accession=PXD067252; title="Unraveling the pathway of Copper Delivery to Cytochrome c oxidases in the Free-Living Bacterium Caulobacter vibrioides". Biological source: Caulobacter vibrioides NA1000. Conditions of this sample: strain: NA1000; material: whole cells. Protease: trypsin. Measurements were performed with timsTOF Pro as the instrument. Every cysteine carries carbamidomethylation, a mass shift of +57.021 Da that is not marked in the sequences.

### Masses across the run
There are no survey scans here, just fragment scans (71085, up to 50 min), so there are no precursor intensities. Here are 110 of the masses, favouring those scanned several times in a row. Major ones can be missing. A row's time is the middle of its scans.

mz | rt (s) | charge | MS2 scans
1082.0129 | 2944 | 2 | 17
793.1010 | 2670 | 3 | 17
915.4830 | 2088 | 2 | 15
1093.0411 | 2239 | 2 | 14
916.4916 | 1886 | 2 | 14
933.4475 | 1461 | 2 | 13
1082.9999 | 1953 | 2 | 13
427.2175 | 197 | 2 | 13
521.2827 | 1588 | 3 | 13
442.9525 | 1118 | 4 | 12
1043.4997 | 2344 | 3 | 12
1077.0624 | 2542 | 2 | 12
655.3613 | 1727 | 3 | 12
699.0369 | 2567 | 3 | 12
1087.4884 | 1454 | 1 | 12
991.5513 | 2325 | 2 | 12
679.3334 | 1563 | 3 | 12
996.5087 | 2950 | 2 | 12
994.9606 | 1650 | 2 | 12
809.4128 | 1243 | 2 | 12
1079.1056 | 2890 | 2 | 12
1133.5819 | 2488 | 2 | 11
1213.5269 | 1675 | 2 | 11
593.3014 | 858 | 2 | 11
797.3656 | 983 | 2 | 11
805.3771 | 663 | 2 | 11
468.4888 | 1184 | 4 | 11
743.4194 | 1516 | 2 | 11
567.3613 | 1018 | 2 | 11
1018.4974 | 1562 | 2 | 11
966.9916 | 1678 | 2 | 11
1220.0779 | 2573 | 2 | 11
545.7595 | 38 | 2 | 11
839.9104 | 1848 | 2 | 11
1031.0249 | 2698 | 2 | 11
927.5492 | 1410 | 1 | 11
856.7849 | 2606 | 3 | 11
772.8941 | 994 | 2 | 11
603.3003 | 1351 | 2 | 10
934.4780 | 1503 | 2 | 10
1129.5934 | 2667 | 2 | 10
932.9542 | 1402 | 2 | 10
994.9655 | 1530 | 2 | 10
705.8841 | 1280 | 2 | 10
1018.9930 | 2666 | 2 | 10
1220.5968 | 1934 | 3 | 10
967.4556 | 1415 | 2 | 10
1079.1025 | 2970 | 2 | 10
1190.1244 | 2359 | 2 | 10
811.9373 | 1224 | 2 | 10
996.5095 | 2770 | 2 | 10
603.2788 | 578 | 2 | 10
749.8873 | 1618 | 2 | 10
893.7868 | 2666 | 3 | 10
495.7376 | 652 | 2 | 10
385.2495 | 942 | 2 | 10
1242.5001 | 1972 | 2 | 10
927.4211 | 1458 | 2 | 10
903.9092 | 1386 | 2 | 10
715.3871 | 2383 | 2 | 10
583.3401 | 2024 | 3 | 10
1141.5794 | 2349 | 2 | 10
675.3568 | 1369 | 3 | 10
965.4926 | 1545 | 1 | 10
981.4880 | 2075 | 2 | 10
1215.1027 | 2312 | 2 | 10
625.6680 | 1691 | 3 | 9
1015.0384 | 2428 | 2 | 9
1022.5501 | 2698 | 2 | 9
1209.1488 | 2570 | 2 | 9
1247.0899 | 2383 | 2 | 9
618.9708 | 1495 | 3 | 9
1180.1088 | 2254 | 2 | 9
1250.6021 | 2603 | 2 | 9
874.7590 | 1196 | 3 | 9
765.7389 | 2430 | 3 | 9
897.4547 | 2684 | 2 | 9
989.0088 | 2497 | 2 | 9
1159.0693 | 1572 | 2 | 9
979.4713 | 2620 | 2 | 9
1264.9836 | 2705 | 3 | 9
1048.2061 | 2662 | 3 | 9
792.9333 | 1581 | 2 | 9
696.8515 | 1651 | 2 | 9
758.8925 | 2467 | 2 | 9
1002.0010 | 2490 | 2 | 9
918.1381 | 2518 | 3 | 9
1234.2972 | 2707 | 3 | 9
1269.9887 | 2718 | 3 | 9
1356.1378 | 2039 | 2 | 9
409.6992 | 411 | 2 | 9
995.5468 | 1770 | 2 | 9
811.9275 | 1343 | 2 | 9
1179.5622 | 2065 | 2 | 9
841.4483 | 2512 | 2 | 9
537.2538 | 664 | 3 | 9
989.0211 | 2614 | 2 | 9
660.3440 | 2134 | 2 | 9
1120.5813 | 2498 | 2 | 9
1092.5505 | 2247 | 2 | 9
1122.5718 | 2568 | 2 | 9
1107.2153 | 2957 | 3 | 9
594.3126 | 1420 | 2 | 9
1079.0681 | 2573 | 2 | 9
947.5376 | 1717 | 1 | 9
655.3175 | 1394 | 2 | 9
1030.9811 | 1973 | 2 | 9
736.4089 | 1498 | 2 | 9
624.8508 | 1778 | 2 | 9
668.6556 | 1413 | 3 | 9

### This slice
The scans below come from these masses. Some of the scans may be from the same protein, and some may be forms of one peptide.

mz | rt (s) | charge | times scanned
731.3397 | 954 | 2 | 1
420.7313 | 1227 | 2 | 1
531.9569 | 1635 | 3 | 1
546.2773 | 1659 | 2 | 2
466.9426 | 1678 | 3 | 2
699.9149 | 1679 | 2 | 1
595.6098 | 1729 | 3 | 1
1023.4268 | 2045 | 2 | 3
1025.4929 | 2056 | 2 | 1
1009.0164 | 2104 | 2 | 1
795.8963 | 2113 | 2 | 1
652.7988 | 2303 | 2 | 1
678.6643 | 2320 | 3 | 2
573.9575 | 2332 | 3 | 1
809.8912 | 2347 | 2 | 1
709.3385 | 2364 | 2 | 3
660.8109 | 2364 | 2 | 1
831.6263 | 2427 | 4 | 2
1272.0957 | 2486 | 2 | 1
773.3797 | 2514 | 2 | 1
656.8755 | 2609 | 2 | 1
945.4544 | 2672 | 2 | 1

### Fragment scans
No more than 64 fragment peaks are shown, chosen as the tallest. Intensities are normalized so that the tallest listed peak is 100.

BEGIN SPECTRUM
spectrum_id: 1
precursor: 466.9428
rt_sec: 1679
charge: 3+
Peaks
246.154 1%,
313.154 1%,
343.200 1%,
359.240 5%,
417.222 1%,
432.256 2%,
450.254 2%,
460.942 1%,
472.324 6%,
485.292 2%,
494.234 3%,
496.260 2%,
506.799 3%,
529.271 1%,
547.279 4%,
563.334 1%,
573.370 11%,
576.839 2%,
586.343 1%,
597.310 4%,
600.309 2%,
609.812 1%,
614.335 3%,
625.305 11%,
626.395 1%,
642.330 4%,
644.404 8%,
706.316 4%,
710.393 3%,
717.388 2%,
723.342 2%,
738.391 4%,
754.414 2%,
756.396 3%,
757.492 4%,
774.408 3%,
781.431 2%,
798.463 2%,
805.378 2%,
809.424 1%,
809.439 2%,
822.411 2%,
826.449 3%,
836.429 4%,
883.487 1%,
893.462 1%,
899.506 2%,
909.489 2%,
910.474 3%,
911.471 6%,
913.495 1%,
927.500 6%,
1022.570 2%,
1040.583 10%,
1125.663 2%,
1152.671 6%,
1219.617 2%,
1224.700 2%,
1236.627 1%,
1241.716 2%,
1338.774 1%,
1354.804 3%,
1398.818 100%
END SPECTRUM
Matched peaks: 246.154 -> y2; 313.154 -> b5-NH3 2+; 359.240 -> y3; 460.942 -> parent-H2O 3+; 472.324 -> y4; 496.260 -> b4-NH3; 573.370 -> y5; 586.343 -> y10 2+; 614.335 -> a5; 625.305 -> b5-NH3; 626.395 -> y6-H2O; 642.330 -> b5; 644.404 -> y6; 738.391 -> b6-NH3; 757.492 -> y7; 809.424 -> b7-NH3; 826.449 -> b7; 899.506 -> a8; 909.489 -> b8-H2O; 910.474 -> b8-NH3; 927.500 -> b8; 1022.570 -> b9-H2O; 1040.583 -> b9; 1224.700 -> b11; 1398.818 -> parent
Match: ARREEIATLIAR, 0.99
From: N-succinylglutamate 5-semialdehyde dehydrogenase 1 (astD1, Q9AAL5)

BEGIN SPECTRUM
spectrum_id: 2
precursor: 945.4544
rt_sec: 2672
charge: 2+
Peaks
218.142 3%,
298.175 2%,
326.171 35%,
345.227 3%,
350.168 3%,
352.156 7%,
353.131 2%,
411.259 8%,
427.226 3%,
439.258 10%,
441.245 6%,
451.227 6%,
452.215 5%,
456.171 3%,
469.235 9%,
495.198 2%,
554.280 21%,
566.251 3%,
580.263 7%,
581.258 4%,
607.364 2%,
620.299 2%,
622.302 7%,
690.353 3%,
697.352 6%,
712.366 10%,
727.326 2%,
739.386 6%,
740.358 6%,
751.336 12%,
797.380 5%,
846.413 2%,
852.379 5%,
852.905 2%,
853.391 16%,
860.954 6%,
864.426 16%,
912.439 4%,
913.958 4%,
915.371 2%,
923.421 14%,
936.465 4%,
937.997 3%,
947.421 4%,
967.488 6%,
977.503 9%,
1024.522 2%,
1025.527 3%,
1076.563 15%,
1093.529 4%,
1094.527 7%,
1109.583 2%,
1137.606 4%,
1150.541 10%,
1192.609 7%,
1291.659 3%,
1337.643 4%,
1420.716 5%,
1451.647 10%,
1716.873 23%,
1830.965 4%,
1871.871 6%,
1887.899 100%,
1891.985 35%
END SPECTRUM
Matched peaks: 298.175 -> a3; 326.171 -> b3; 345.227 -> y3; 411.259 -> a4; 439.258 -> b4; 554.280 -> b5; 712.366 -> a6; 740.358 -> b6; 797.380 -> b7; 852.379 -> y7; 923.421 -> y8; 936.465 -> parent-H2O 2+; 967.488 -> b9; 1093.529 -> y10; 1150.541 -> y11; 1451.647 -> y13
Match: DPLIDWGGLANDYDAVR, 0.99
From: NAD-dependent formate dehydrogenase alpha subunit (CCNA_01301, A0A0H3C930)
Likely co-fragmented peptide: GNPTVEVDVILEDGAFGR, charge 2, m/z 944.48; its peaks: 697.352 -> b7; 751.336 -> y7; 977.503 -> y9; 1024.522 -> b10; 1137.606 -> b11; 1716.873 -> y16

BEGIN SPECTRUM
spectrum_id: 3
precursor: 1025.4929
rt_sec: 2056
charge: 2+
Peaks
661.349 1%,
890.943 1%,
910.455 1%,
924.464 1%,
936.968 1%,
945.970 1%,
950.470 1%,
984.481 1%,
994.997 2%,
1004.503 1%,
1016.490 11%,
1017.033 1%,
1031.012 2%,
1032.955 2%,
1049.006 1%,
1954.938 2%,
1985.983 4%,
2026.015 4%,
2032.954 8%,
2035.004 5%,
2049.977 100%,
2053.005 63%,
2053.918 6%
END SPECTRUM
Matched peaks: 661.349 -> y7; 910.455 -> y17 2+; 1016.490 -> parent-H2O 2+; 2049.977 -> parent
Match: ETGKPM[+15.9949]WEALTEADSVAAK, 0.60
From: N-succinylglutamate 5-semialdehyde dehydrogenase 1 (astD1, Q9AAL5), if the peptide is right

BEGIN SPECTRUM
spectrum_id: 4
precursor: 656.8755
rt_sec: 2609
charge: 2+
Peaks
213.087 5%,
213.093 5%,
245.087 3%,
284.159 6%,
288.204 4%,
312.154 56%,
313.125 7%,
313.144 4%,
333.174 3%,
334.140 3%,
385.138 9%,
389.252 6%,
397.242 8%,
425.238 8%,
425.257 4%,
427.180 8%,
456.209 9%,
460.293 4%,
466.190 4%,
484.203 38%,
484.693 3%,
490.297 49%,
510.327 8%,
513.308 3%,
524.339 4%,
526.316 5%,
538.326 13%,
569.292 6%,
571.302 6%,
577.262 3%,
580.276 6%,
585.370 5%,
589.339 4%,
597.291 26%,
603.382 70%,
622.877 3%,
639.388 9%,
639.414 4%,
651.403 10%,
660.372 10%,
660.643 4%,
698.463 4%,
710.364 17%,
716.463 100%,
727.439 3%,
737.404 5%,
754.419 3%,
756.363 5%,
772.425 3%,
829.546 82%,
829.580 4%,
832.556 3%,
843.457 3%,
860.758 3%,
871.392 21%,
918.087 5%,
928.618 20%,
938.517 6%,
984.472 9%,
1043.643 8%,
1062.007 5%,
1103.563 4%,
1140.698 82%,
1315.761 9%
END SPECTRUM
Matched peaks: 213.087 -> internal DP; 288.204 -> y2; 312.154 -> internal PDV; 385.138 -> b4; 389.252 -> y3; 425.238 -> internal PDVL; 427.180 -> internal DPDV; 456.209 -> a5; 466.190 -> b5-H2O; 484.203 -> b5; 490.297 -> y4; 538.326 -> internal PDVLL; 569.292 -> a6; 585.370 -> y5-H2O; 597.291 -> b6; 603.382 -> y5; 651.403 -> internal PDVLLL; 698.463 -> y6-H2O; 710.364 -> b7; 716.463 -> y6; 829.546 -> y7; 928.618 -> y8; 1043.643 -> y9; 1140.698 -> y10
Match: GDPDVLLLTTLR, 0.99
From: NAD-dependent formate dehydrogenase alpha subunit (CCNA_01301, A0A0H3C930)

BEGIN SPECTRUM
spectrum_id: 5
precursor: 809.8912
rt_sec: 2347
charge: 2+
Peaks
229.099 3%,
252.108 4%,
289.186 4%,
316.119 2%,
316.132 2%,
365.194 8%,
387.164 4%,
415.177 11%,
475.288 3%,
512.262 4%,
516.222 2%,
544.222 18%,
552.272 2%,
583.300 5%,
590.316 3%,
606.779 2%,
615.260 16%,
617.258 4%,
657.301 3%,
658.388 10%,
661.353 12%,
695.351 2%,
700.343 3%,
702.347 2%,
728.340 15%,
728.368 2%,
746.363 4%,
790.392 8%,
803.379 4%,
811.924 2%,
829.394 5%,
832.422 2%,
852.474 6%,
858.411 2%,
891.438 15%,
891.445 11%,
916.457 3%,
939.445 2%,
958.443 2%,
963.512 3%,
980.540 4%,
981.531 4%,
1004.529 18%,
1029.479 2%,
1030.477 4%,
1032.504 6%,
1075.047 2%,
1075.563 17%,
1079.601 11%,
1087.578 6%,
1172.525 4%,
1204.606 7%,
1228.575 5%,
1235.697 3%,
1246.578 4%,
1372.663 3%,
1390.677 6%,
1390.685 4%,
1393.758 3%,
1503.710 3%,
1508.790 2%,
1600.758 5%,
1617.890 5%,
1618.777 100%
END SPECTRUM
Matched peaks: 229.099 -> b2; 289.186 -> y3; 387.164 -> internal WEA; 415.177 -> b3; 475.288 -> y5; 544.222 -> b4; 590.316 -> y6; 615.260 -> b5; 661.353 -> y7; 728.340 -> b6; 790.392 -> y8; 829.394 -> b7; 891.445 -> y9; 958.443 -> b8; 1004.529 -> y10; 1029.479 -> b9; 1075.563 -> y11; 1204.606 -> y12; 1372.663 -> y13-H2O; 1390.685 -> y13; 1503.710 -> y14-H2O; 1618.777 -> parent
Match: PMWEALTEADSVAAK, 0.99
From: N-succinylglutamate 5-semialdehyde dehydrogenase 1 (astD1, Q9AAL5)

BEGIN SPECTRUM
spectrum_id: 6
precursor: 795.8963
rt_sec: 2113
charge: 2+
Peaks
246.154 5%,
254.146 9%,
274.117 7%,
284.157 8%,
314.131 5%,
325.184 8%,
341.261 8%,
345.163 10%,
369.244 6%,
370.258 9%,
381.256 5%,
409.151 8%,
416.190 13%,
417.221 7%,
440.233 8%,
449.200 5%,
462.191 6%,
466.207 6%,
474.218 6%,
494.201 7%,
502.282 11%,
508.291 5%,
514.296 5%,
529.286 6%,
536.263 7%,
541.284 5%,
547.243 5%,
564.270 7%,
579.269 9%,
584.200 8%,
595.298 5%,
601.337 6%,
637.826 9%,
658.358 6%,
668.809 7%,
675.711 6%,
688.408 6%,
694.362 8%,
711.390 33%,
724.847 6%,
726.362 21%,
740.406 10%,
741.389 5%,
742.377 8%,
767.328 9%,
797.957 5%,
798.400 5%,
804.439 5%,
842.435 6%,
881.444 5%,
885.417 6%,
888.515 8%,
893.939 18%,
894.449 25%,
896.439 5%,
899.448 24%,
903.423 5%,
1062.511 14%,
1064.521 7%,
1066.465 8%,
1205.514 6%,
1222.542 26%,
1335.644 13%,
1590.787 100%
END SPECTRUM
Matched peaks: 369.244 -> b4; 409.151 -> internal YGMG; 440.233 -> y3; 529.286 -> b5; 541.284 -> y4; 694.362 -> y6-NH3; 711.390 -> y6; 724.847 -> y12 2+; 842.435 -> y7; 881.444 -> y8-H2O; 899.448 -> y8; 1062.511 -> y9; 1205.514 -> y10-NH3; 1222.542 -> y10; 1335.644 -> y11; 1590.787 -> parent
Match: AAILCYGMGLTQHR, 0.99
From: NAD-dependent formate dehydrogenase alpha subunit (CCNA_01301, A0A0H3C930)

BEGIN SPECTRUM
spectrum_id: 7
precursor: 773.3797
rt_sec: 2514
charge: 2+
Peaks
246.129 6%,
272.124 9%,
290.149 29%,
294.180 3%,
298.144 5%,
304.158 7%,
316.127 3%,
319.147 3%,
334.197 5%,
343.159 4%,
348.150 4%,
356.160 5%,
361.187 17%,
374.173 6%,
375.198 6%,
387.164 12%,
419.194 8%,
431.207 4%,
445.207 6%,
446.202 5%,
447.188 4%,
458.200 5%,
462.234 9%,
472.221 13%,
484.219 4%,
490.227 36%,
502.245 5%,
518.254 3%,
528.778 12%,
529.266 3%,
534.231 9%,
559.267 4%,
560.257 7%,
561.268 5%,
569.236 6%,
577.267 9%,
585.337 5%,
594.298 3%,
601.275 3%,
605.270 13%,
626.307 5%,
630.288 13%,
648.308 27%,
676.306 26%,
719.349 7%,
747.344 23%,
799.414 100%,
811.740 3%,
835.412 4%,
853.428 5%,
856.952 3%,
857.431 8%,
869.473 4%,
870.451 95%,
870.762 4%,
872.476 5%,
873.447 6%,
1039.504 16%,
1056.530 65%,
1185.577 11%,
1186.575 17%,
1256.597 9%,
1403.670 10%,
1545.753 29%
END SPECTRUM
Matched peaks: 290.149 -> b3; 294.180 -> internal T[-18.0106]PL; 304.158 -> y2; 316.127 -> internal EW; 361.187 -> b4; 375.198 -> y3; 387.164 -> internal AEW; 419.194 -> internal AFAE; 458.200 -> internal AEWA; 462.234 -> a5; 472.221 -> b5-H2O; 490.227 -> b5; 528.778 -> y9 2+; 534.231 -> internal FAEW; 585.337 -> y5; 676.306 -> b6; 719.349 -> a7; 747.344 -> b7; 799.414 -> y7; 853.428 -> y8-NH3; 870.451 -> y8; 1039.504 -> y9-NH3; 1056.530 -> y9; 1185.577 -> y10; 1256.597 -> y11; 1403.670 -> y12; 1545.753 -> parent
Match: AAFAEWAMT[-18.0106]PLAER, 0.90
From: N-succinylglutamate 5-semialdehyde dehydrogenase 1 (astD1, Q9AAL5)

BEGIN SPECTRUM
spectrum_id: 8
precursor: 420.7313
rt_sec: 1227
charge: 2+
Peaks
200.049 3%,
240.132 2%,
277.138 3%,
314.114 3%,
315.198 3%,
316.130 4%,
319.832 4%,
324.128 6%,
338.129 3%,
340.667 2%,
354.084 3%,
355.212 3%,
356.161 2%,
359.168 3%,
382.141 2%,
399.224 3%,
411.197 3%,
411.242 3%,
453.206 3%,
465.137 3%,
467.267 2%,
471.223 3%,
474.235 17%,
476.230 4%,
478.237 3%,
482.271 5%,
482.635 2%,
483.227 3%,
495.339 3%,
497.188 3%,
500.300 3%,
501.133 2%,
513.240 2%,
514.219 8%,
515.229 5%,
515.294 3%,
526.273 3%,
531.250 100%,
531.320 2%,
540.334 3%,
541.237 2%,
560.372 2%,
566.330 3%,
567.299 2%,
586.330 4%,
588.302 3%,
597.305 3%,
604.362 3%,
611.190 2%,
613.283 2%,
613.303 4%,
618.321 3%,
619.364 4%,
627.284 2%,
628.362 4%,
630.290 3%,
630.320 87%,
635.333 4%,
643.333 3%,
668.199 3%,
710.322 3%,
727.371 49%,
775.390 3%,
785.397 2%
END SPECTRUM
Matched peaks: 359.168 -> y3-H2O; 474.235 -> y4; 513.240 -> y5-H2O; 514.219 -> y5-NH3; 531.250 -> y5; 613.303 -> y6-NH3; 630.320 -> y6; 727.371 -> y7
Match: LPVGPSDR, 0.99
From: NAD-dependent formate dehydrogenase alpha subunit (CCNA_01301, A0A0H3C930)

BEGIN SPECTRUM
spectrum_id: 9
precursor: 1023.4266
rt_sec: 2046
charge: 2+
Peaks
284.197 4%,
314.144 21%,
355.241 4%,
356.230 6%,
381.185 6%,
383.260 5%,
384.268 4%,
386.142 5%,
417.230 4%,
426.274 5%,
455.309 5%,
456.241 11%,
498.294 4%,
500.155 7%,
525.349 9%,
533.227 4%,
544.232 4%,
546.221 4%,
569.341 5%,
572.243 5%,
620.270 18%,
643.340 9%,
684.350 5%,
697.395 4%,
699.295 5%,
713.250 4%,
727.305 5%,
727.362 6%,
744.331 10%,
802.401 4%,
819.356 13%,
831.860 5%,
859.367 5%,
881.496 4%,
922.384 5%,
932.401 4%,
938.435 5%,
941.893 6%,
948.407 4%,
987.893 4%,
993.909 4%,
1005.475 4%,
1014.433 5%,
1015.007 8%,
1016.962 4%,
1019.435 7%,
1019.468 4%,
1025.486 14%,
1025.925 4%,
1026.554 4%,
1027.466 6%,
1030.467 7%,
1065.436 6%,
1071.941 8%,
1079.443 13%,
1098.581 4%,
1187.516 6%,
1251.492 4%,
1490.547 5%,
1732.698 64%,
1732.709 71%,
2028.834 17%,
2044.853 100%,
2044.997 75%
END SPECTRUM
Matched peaks: 314.144 -> b3; 456.241 -> y4; 546.221 -> internal PEGFD; 727.305 -> b7-NH3; 744.331 -> b7; 859.367 -> b8; 922.384 -> y16-NH3 2+; 987.893 -> y17 2+; 1014.433 -> parent-H2O 2+; 1027.466 -> y9; 1187.516 -> y10; 1732.709 -> y15
Match: ANQPEGFDCPGCAWPDPK, 0.90
From: NAD-dependent formate dehydrogenase alpha subunit (CCNA_01301, A0A0H3C930)
Likely co-fragmented peptide: VALVAADGESLAEAQSDADGR, charge 2, m/z 1022.99; its peaks: 284.197 -> b3; 533.227 -> y5; 819.356 -> y8; 948.407 -> y9; 1019.435 -> y10

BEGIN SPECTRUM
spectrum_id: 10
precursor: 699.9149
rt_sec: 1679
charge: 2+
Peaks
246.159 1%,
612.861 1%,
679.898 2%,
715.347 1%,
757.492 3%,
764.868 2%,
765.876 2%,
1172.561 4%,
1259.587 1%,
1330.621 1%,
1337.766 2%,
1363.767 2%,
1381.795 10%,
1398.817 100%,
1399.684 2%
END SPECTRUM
Matched peaks: 246.159 -> y2; 612.861 -> b11 2+; 757.492 -> y7; 1398.817 -> parent
Match: ARREEIATLIAR, 0.90
From: N-succinylglutamate 5-semialdehyde dehydrogenase 1 (astD1, Q9AAL5)

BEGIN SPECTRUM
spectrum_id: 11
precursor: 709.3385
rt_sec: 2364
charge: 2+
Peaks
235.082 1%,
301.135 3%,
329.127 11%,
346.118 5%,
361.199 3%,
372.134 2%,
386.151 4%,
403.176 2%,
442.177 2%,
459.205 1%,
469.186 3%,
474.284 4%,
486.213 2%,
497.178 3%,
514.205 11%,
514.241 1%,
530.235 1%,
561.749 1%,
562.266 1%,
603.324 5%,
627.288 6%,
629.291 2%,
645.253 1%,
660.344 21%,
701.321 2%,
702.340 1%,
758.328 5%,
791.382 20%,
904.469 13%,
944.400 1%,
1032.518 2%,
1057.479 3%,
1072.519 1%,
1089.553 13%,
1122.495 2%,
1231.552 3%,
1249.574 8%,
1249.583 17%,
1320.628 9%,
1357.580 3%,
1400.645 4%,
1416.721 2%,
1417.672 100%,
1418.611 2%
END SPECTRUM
Matched peaks: 301.135 -> a3; 329.127 -> b3; 346.118 -> internal CGQ; 361.199 -> y2; 386.151 -> b4; 459.205 -> internal CGQL; 474.284 -> y3; 486.213 -> a5; 497.178 -> b5-NH3; 514.205 -> b5; 603.324 -> y4; 627.288 -> b6; 660.344 -> y5; 758.328 -> b7; 791.382 -> y6; 904.469 -> y7; 944.400 -> b9; 1032.518 -> y8; 1057.479 -> b10; 1072.519 -> y9-NH3; 1089.553 -> y9; 1231.552 -> y10-H2O; 1249.583 -> y10; 1320.628 -> y11; 1417.672 -> parent
Match: PACGQLMGELWR, 0.99
From: N-succinylglutamate 5-semialdehyde dehydrogenase 1 (astD1, Q9AAL5)

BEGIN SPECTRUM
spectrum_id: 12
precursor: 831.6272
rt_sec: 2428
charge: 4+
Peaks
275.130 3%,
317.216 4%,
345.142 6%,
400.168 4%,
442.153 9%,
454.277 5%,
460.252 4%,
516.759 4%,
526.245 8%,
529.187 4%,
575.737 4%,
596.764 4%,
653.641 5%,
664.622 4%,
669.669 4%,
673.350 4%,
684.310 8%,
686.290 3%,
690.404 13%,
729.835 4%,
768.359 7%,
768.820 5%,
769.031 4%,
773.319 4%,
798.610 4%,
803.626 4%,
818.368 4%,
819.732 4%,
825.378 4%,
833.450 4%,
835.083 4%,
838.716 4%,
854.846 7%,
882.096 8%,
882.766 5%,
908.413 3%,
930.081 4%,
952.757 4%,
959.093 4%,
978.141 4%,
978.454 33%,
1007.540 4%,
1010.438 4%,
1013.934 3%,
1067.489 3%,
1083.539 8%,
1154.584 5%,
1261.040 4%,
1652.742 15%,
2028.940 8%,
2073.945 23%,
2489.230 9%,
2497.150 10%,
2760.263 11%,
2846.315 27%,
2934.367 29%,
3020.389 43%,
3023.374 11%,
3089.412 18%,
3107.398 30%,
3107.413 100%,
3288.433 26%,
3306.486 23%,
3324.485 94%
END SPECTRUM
Matched peaks: 317.216 -> y3; 454.277 -> y4; 690.404 -> y6; 768.359 -> y20 3+; 882.096 -> y23 3+; 978.454 -> y26 3+; 1083.539 -> y9; 1154.584 -> y10; 2028.940 -> y18; 2846.315 -> y25; 3020.389 -> y27; 3089.412 -> y28-H2O; 3107.413 -> y28
Match: DTSSSSDLIDHHAPEDVSFEAMFDHVHAVK, 0.90
From: Glutamine amidotransferase, class I (CCNA_03234, A0A0H3CCN4)

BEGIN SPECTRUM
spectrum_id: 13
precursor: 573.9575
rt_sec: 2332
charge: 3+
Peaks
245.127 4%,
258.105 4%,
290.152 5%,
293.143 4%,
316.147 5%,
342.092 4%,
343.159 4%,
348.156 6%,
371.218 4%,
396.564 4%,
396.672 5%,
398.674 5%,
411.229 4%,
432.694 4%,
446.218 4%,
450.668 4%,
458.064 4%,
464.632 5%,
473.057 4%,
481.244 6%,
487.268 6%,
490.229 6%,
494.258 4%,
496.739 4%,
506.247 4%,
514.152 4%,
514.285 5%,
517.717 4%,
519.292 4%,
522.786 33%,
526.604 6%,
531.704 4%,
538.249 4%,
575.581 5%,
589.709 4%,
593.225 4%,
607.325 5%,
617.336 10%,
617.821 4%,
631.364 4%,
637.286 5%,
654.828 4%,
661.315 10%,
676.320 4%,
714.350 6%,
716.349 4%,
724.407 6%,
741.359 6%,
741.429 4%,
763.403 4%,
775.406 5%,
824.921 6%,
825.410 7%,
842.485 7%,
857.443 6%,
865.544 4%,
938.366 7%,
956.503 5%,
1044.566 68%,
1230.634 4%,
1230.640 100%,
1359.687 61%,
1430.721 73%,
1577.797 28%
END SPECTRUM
Relative to scan 7, this peptide measures about 174.11 Da heavier. The peaks in common include scan 7's b3, b5 and b6. Moved by the same mass: that scan's y8 to 1044.566 (y9 here), y9 to 1230.640 (y10 here), y10 to 1359.687 (y11 here), y11 to 1430.721 (y12 here), y12 to 1577.797 (y13 here).
Matched peaks: 290.152 -> b3; 348.156 -> internal FAE; 371.218 -> y6 2+; 487.268 -> y8 2+; 490.229 -> b5; 522.786 -> y9 2+; 526.604 -> y13 3+; 676.320 -> b6; 724.407 -> y6-NH3; 741.429 -> y6; 824.921 -> y14 2+; 842.485 -> y7; 956.503 -> y8-NH3; 1044.566 -> y9; 1230.640 -> y10; 1359.687 -> y11; 1430.721 -> y12; 1577.797 -> y13
Match: AAFAEWAMTPLAERR, 0.99
From: N-succinylglutamate 5-semialdehyde dehydrogenase 1 (astD1, Q9AAL5)

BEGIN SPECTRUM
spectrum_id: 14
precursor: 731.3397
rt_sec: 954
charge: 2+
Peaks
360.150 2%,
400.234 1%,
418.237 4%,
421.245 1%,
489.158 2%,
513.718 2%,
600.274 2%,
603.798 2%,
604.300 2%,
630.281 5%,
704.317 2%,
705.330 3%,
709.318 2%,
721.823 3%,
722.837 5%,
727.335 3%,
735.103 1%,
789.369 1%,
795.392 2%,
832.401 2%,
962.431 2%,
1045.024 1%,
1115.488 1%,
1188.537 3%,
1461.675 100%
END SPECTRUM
Matched peaks: 400.234 -> y4-H2O; 418.237 -> y4; 513.718 -> b10-H2O 2+; 604.300 -> y6; 630.281 -> b6; 709.318 -> b7-H2O; 722.837 -> parent-NH3 2+; 727.335 -> b7; 832.401 -> y8; 1115.488 -> b11; 1461.675 -> parent
Match: AGERSEPMADATAR, 0.90
From: N-succinylglutamate 5-semialdehyde dehydrogenase 1 (astD1, Q9AAL5)

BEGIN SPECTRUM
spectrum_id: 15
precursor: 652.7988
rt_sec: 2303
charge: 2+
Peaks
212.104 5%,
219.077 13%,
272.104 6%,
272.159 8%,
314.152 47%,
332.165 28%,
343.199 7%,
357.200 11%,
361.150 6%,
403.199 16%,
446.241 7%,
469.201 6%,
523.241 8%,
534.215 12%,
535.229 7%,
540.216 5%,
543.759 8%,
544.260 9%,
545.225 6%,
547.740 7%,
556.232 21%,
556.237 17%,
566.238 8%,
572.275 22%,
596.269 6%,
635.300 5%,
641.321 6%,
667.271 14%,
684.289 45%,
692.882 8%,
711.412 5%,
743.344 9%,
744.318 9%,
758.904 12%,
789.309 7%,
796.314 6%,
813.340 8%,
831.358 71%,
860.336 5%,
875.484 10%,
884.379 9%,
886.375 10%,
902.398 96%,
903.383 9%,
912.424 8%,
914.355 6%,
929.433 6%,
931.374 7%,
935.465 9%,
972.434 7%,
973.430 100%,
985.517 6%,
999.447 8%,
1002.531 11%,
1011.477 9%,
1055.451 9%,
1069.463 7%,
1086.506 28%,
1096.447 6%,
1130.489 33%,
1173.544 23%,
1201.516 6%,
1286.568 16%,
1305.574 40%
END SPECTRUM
Matched peaks: nothing assigned
Match: unknown

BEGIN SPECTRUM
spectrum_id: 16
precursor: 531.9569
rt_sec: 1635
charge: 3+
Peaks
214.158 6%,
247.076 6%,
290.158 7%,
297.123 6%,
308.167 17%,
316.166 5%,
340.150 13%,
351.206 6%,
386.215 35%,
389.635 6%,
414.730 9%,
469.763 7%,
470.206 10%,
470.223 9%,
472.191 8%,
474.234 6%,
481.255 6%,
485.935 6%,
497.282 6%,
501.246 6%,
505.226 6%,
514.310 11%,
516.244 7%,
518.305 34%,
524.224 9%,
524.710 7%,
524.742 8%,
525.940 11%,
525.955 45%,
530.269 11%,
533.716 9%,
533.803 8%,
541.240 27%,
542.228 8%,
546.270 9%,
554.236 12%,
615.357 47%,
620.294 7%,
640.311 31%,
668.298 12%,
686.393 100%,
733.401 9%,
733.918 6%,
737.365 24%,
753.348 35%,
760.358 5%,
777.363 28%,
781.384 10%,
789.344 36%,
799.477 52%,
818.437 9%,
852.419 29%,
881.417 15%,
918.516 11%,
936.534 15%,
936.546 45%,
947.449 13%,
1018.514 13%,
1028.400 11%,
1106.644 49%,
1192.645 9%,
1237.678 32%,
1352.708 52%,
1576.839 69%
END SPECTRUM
Matched peaks: 214.158 -> a2; 247.076 -> internal DM; 340.150 -> b3-NH3; 386.215 -> y3; 470.206 -> b4-H2O; 481.255 -> b9-H2O 2+; 497.282 -> y4-NH3; 514.310 -> y4; 518.305 -> y9 2+; 525.955 -> parent-H2O 3+; 541.240 -> b5-H2O; 542.228 -> b5-NH3; 615.357 -> y5; 640.311 -> b6-H2O; 686.393 -> y6; 733.401 -> y13 2+; 777.363 -> b7-H2O; 799.477 -> y7; 918.516 -> y8-H2O; 936.534 -> y8; 1106.644 -> y10; 1237.678 -> y11; 1352.708 -> y12
Match: QLDMAVHIATKPNR, 0.99
From: NAD-dependent formate dehydrogenase alpha subunit (CCNA_01301, A0A0H3C930)

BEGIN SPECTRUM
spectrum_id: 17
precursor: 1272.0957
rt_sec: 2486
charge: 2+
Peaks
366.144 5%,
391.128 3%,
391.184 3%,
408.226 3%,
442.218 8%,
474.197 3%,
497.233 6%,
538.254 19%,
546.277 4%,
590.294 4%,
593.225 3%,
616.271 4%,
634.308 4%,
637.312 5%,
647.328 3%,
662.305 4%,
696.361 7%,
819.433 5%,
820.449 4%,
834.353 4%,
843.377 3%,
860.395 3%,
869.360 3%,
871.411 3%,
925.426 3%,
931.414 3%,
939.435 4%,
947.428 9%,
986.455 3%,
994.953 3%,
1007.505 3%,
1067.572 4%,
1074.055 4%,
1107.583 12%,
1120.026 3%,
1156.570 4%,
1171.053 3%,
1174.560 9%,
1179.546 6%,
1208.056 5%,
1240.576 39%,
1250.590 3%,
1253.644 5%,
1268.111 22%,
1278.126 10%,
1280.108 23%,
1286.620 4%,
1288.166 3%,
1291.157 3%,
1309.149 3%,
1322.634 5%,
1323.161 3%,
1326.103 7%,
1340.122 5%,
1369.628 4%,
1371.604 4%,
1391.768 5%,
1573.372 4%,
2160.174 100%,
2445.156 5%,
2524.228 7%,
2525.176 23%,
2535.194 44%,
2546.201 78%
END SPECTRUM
Matched peaks: 391.184 -> y3; 538.254 -> y4; 637.312 -> y5; 834.353 -> b8; 871.411 -> y7; 947.428 -> b9; 1156.570 -> b11-H2O; 1171.053 -> y21 2+; 1174.560 -> b11; 1240.576 -> y11; 1369.628 -> y12
Match: AMGIATCEINLEPSANAYVFDEK, 0.90
From: NAD-dependent protein deacylase (cobB, Q9A2S6)

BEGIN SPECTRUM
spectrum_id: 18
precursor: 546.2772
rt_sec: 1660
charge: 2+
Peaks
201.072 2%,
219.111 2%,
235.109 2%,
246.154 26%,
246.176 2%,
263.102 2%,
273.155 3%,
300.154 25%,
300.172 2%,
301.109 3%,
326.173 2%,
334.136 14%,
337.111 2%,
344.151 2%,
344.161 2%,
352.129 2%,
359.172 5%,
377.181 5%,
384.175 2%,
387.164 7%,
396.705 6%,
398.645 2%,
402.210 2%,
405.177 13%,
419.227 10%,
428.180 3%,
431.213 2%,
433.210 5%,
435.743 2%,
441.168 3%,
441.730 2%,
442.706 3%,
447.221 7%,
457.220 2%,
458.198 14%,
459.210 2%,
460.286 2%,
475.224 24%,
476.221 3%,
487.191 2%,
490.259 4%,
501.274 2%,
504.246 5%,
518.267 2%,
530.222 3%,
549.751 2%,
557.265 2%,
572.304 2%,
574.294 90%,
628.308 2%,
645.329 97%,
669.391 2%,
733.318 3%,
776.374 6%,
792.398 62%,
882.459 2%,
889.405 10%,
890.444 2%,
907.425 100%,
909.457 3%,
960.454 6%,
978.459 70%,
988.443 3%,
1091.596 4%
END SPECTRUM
Matched peaks: 219.111 -> internal FA; 235.109 -> internal DF-CO; 246.154 -> y2; 263.102 -> internal DF; 300.154 -> b3; 334.136 -> internal ADF; 396.705 -> y7 2+; 405.177 -> internal ADFA; 419.227 -> a4; 447.221 -> b4; 458.198 -> y4-NH3; 475.224 -> y4; 557.265 -> y5-NH3; 574.294 -> y5; 628.308 -> y6-NH3; 645.329 -> y6; 792.398 -> y7; 889.405 -> y8-H2O; 907.425 -> y8; 960.454 -> y9-H2O; 978.459 -> y9
Match: IADFAVNDAR, 0.99
From: N-succinylglutamate 5-semialdehyde dehydrogenase 1 (astD1, Q9AAL5)

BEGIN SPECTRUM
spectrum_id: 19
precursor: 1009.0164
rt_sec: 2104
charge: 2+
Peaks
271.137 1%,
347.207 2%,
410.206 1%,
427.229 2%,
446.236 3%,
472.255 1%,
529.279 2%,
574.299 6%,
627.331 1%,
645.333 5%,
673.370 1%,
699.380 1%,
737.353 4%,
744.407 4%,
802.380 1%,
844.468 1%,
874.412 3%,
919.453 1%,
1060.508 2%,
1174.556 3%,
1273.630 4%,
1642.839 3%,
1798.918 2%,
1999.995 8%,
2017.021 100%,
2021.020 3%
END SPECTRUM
Matched peaks: 446.236 -> y4; 574.299 -> b6; 627.331 -> b7-H2O; 645.333 -> b7; 737.353 -> y6; 744.407 -> b8; 874.412 -> y7; 1060.508 -> y9; 1174.556 -> y10; 1273.630 -> y11; 1642.839 -> y15; 1798.918 -> y17; 2017.021 -> parent
Match: AFGVQAAVVNSVHYQGVDR, 0.99
From: Glutamine amidotransferase, class I (CCNA_03234, A0A0H3CCN4)

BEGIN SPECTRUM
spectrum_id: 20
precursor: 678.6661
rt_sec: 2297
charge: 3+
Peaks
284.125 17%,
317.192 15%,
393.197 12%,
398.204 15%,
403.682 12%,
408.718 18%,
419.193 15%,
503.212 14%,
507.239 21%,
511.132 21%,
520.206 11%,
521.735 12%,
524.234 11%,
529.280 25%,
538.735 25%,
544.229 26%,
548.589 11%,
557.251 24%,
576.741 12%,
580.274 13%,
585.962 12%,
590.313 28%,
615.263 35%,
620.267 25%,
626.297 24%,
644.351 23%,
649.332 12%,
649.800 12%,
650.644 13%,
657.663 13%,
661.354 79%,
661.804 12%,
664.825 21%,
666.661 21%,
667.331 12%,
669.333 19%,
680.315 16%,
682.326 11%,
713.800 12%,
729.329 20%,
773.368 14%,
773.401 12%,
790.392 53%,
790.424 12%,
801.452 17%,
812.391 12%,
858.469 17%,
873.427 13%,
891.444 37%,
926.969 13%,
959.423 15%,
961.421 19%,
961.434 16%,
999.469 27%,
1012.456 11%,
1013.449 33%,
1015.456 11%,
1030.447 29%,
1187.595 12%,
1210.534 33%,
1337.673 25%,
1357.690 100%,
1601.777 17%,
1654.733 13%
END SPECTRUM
Compared with scan 5, the neutral mass is about 415.21 Da heavier. Shared peaks include that scan's y6, y7, y8 and y9. Moved by the same mass: that scan's b4 to 959.423 (b8 here), b5 to 1030.447 (b9 here).
Matched peaks: 398.204 -> b4-H2O; 529.280 -> y11-H2O 2+; 590.313 -> y6; 626.297 -> b6-H2O; 661.354 -> y7; 773.368 -> y8-NH3; 790.392 -> y8; 812.391 -> b7-H2O; 873.427 -> y9-H2O; 891.444 -> y9; 959.423 -> b8; 1012.456 -> b9-H2O; 1013.449 -> b9-NH3; 1030.447 -> b9; 1187.595 -> y12-NH3; 1601.777 -> y15-NH3
Match: ETGKPMWEALTEADSVAAK, 0.90
From: N-succinylglutamate 5-semialdehyde dehydrogenase 1 (astD1, Q9AAL5)

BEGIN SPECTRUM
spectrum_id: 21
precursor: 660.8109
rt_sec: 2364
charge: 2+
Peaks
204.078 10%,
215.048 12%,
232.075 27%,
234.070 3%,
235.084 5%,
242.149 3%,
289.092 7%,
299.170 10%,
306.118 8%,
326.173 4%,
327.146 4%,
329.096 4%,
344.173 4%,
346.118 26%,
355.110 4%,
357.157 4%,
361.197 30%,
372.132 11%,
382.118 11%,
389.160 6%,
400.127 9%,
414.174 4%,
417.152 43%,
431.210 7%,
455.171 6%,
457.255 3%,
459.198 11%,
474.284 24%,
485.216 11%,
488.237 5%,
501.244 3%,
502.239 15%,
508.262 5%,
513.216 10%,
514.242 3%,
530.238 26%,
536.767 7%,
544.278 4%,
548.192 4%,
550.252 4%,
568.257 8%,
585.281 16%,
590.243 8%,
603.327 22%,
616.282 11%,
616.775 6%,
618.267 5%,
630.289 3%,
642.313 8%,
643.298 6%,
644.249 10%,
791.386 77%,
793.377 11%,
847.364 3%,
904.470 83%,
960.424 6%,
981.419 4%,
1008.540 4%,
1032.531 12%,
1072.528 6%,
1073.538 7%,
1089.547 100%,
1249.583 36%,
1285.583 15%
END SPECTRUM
Against scan 11, the neutral mass is about 97.06 Da lighter. Shared peaks include that scan's y2, y3, y4, y6, y7, y8, y9 and y10. Moved by the same mass: that scan's b3 to 232.075 (b2 here), b4 to 289.092 (b3 here), b5 to 417.152 (b4 here), b6 to 530.238 (b5 here), b10 to 960.424 (b9 here).
Matched peaks: 204.078 -> a2; 232.075 -> b2; 242.149 -> internal QL; 289.092 -> b3; 299.170 -> internal GQL; 344.173 -> y2-NH3; 346.118 -> internal CGQ; 361.197 -> y2; 389.160 -> a4; 400.127 -> b4-NH3; 417.152 -> b4; 457.255 -> y3-NH3; 459.198 -> internal CGQL; 474.284 -> y3; 508.262 -> y8-NH3 2+; 513.216 -> b5-NH3; 530.238 -> b5; 536.767 -> y9-NH3 2+; 603.327 -> y4; 616.282 -> y10-H2O 2+; 616.775 -> y10-NH3 2+; 644.249 -> b6-NH3; 791.386 -> y6; 904.470 -> y7; 960.424 -> b9; 1032.531 -> y8; 1072.528 -> y9-NH3; 1073.538 -> y9-NH3 M+1; 1089.547 -> y9; 1249.583 -> y10
Match: ACGQLMGELWR, 0.99
From: N-succinylglutamate 5-semialdehyde dehydrogenase 1 (astD1, Q9AAL5)

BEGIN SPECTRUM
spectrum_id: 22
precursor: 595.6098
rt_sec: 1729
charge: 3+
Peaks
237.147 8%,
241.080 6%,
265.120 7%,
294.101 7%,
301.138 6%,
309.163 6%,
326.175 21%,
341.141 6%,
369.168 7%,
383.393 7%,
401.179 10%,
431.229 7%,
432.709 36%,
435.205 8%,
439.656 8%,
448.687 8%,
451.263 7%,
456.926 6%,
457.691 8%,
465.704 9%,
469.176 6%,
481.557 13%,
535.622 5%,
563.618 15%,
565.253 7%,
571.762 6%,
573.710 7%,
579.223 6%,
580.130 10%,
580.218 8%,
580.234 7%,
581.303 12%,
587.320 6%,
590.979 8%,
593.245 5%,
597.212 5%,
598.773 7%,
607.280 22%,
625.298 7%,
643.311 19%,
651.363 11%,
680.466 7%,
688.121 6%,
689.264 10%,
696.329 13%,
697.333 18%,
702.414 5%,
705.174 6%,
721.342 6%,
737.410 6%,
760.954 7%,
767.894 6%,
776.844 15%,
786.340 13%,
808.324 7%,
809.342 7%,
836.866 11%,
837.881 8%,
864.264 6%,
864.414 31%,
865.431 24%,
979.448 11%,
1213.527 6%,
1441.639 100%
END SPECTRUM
Matched peaks: 326.175 -> b3-H2O; 432.709 -> y7 2+; 571.762 -> y9 2+; 581.303 -> y4; 598.773 -> y10-NH3 2+; 607.280 -> y10 2+; 625.298 -> b6-H2O; 643.311 -> b6; 696.329 -> y5; 776.844 -> y13-H2O 2+; 864.414 -> y7; 979.448 -> y8; 1213.527 -> y10; 1441.639 -> y12
Match: LTEPMAYDPADDRYK, 0.99
From: NAD-dependent formate dehydrogenase alpha subunit (CCNA_01301, A0A0H3C930)

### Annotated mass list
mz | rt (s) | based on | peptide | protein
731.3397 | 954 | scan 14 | AGERSEPMADATAR | astD1
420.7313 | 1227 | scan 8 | LPVGPSDR | NAD-dependent formate dehydrogenase alpha subunit (A0A0H3C930)
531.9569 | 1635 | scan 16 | QLDMAVHIATKPNR | NAD-dependent formate dehydrogenase alpha subunit (A0A0H3C930)
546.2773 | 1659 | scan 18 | IADFAVNDAR | astD1
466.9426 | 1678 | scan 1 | ARREEIATLIAR | astD1
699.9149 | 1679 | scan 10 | ARREEIATLIAR | astD1
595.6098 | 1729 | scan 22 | LTEPMAYDPADDRYK | NAD-dependent formate dehydrogenase alpha subunit (A0A0H3C930)
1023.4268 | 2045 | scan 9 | ANQPEGFDCPGCAWPDPK | NAD-dependent formate dehydrogenase alpha subunit (A0A0H3C930)
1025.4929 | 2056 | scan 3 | ETGKPM[+15.9949]WEALTEADSVAAK (uncertain) | astD1, if the peptide is right
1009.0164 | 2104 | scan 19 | AFGVQAAVVNSVHYQGVDR | Glutamine amidotransferase, class I (A0A0H3CCN4)
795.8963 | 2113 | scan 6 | AAILCYGMGLTQHR | NAD-dependent formate dehydrogenase alpha subunit (A0A0H3C930)
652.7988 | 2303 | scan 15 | unknown | -
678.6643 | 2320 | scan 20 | ETGKPMWEALTEADSVAAK | astD1
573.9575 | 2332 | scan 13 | AAFAEWAMTPLAERR | astD1
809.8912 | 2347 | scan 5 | PMWEALTEADSVAAK | astD1
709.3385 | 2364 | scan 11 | PACGQLMGELWR | astD1
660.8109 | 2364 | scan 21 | ACGQLMGELWR | astD1
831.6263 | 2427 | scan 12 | DTSSSSDLIDHHAPEDVSFEAMFDHVHAVK | Glutamine amidotransferase, class I (A0A0H3CCN4)
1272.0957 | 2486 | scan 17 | AMGIATCEINLEPSANAYVFDEK | cobB
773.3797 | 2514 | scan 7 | AAFAEWAMT[-18.0106]PLAER | astD1
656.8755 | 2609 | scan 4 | GDPDVLLLTTLR | NAD-dependent formate dehydrogenase alpha subunit (A0A0H3C930)
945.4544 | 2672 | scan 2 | DPLIDWGGLANDYDAVR | NAD-dependent formate dehydrogenase alpha subunit (A0A0H3C930)

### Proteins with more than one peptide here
- Scans 1, 5, 7, 10, 11, 13, 14, 18, 20 and 21: 9 peptides of N-succinylglutamate 5-semialdehyde dehydrogenase 1 (astD1, Q9AAL5). These scans cover residues 17-26, 37-51, 63-93, 105-118 and 163-174 of its 472 residues. Scan 3 may belong here too.
- Scans 2, 4, 6, 8, 9, 16 and 22: 7 peptides of NAD-dependent formate dehydrogenase alpha subunit (CCNA_01301, A0A0H3C930). These scans cover residues 45-62, 113-127, 359-372, 481-494, 565-581, 607-614 and 638-649 of its 762 residues.
- Scans 12 and 19: 2 peptides of Glutamine amidotransferase, class I (CCNA_03234, A0A0H3CCN4). These scans cover residues 129-158 and 168-186 of its 249 residues.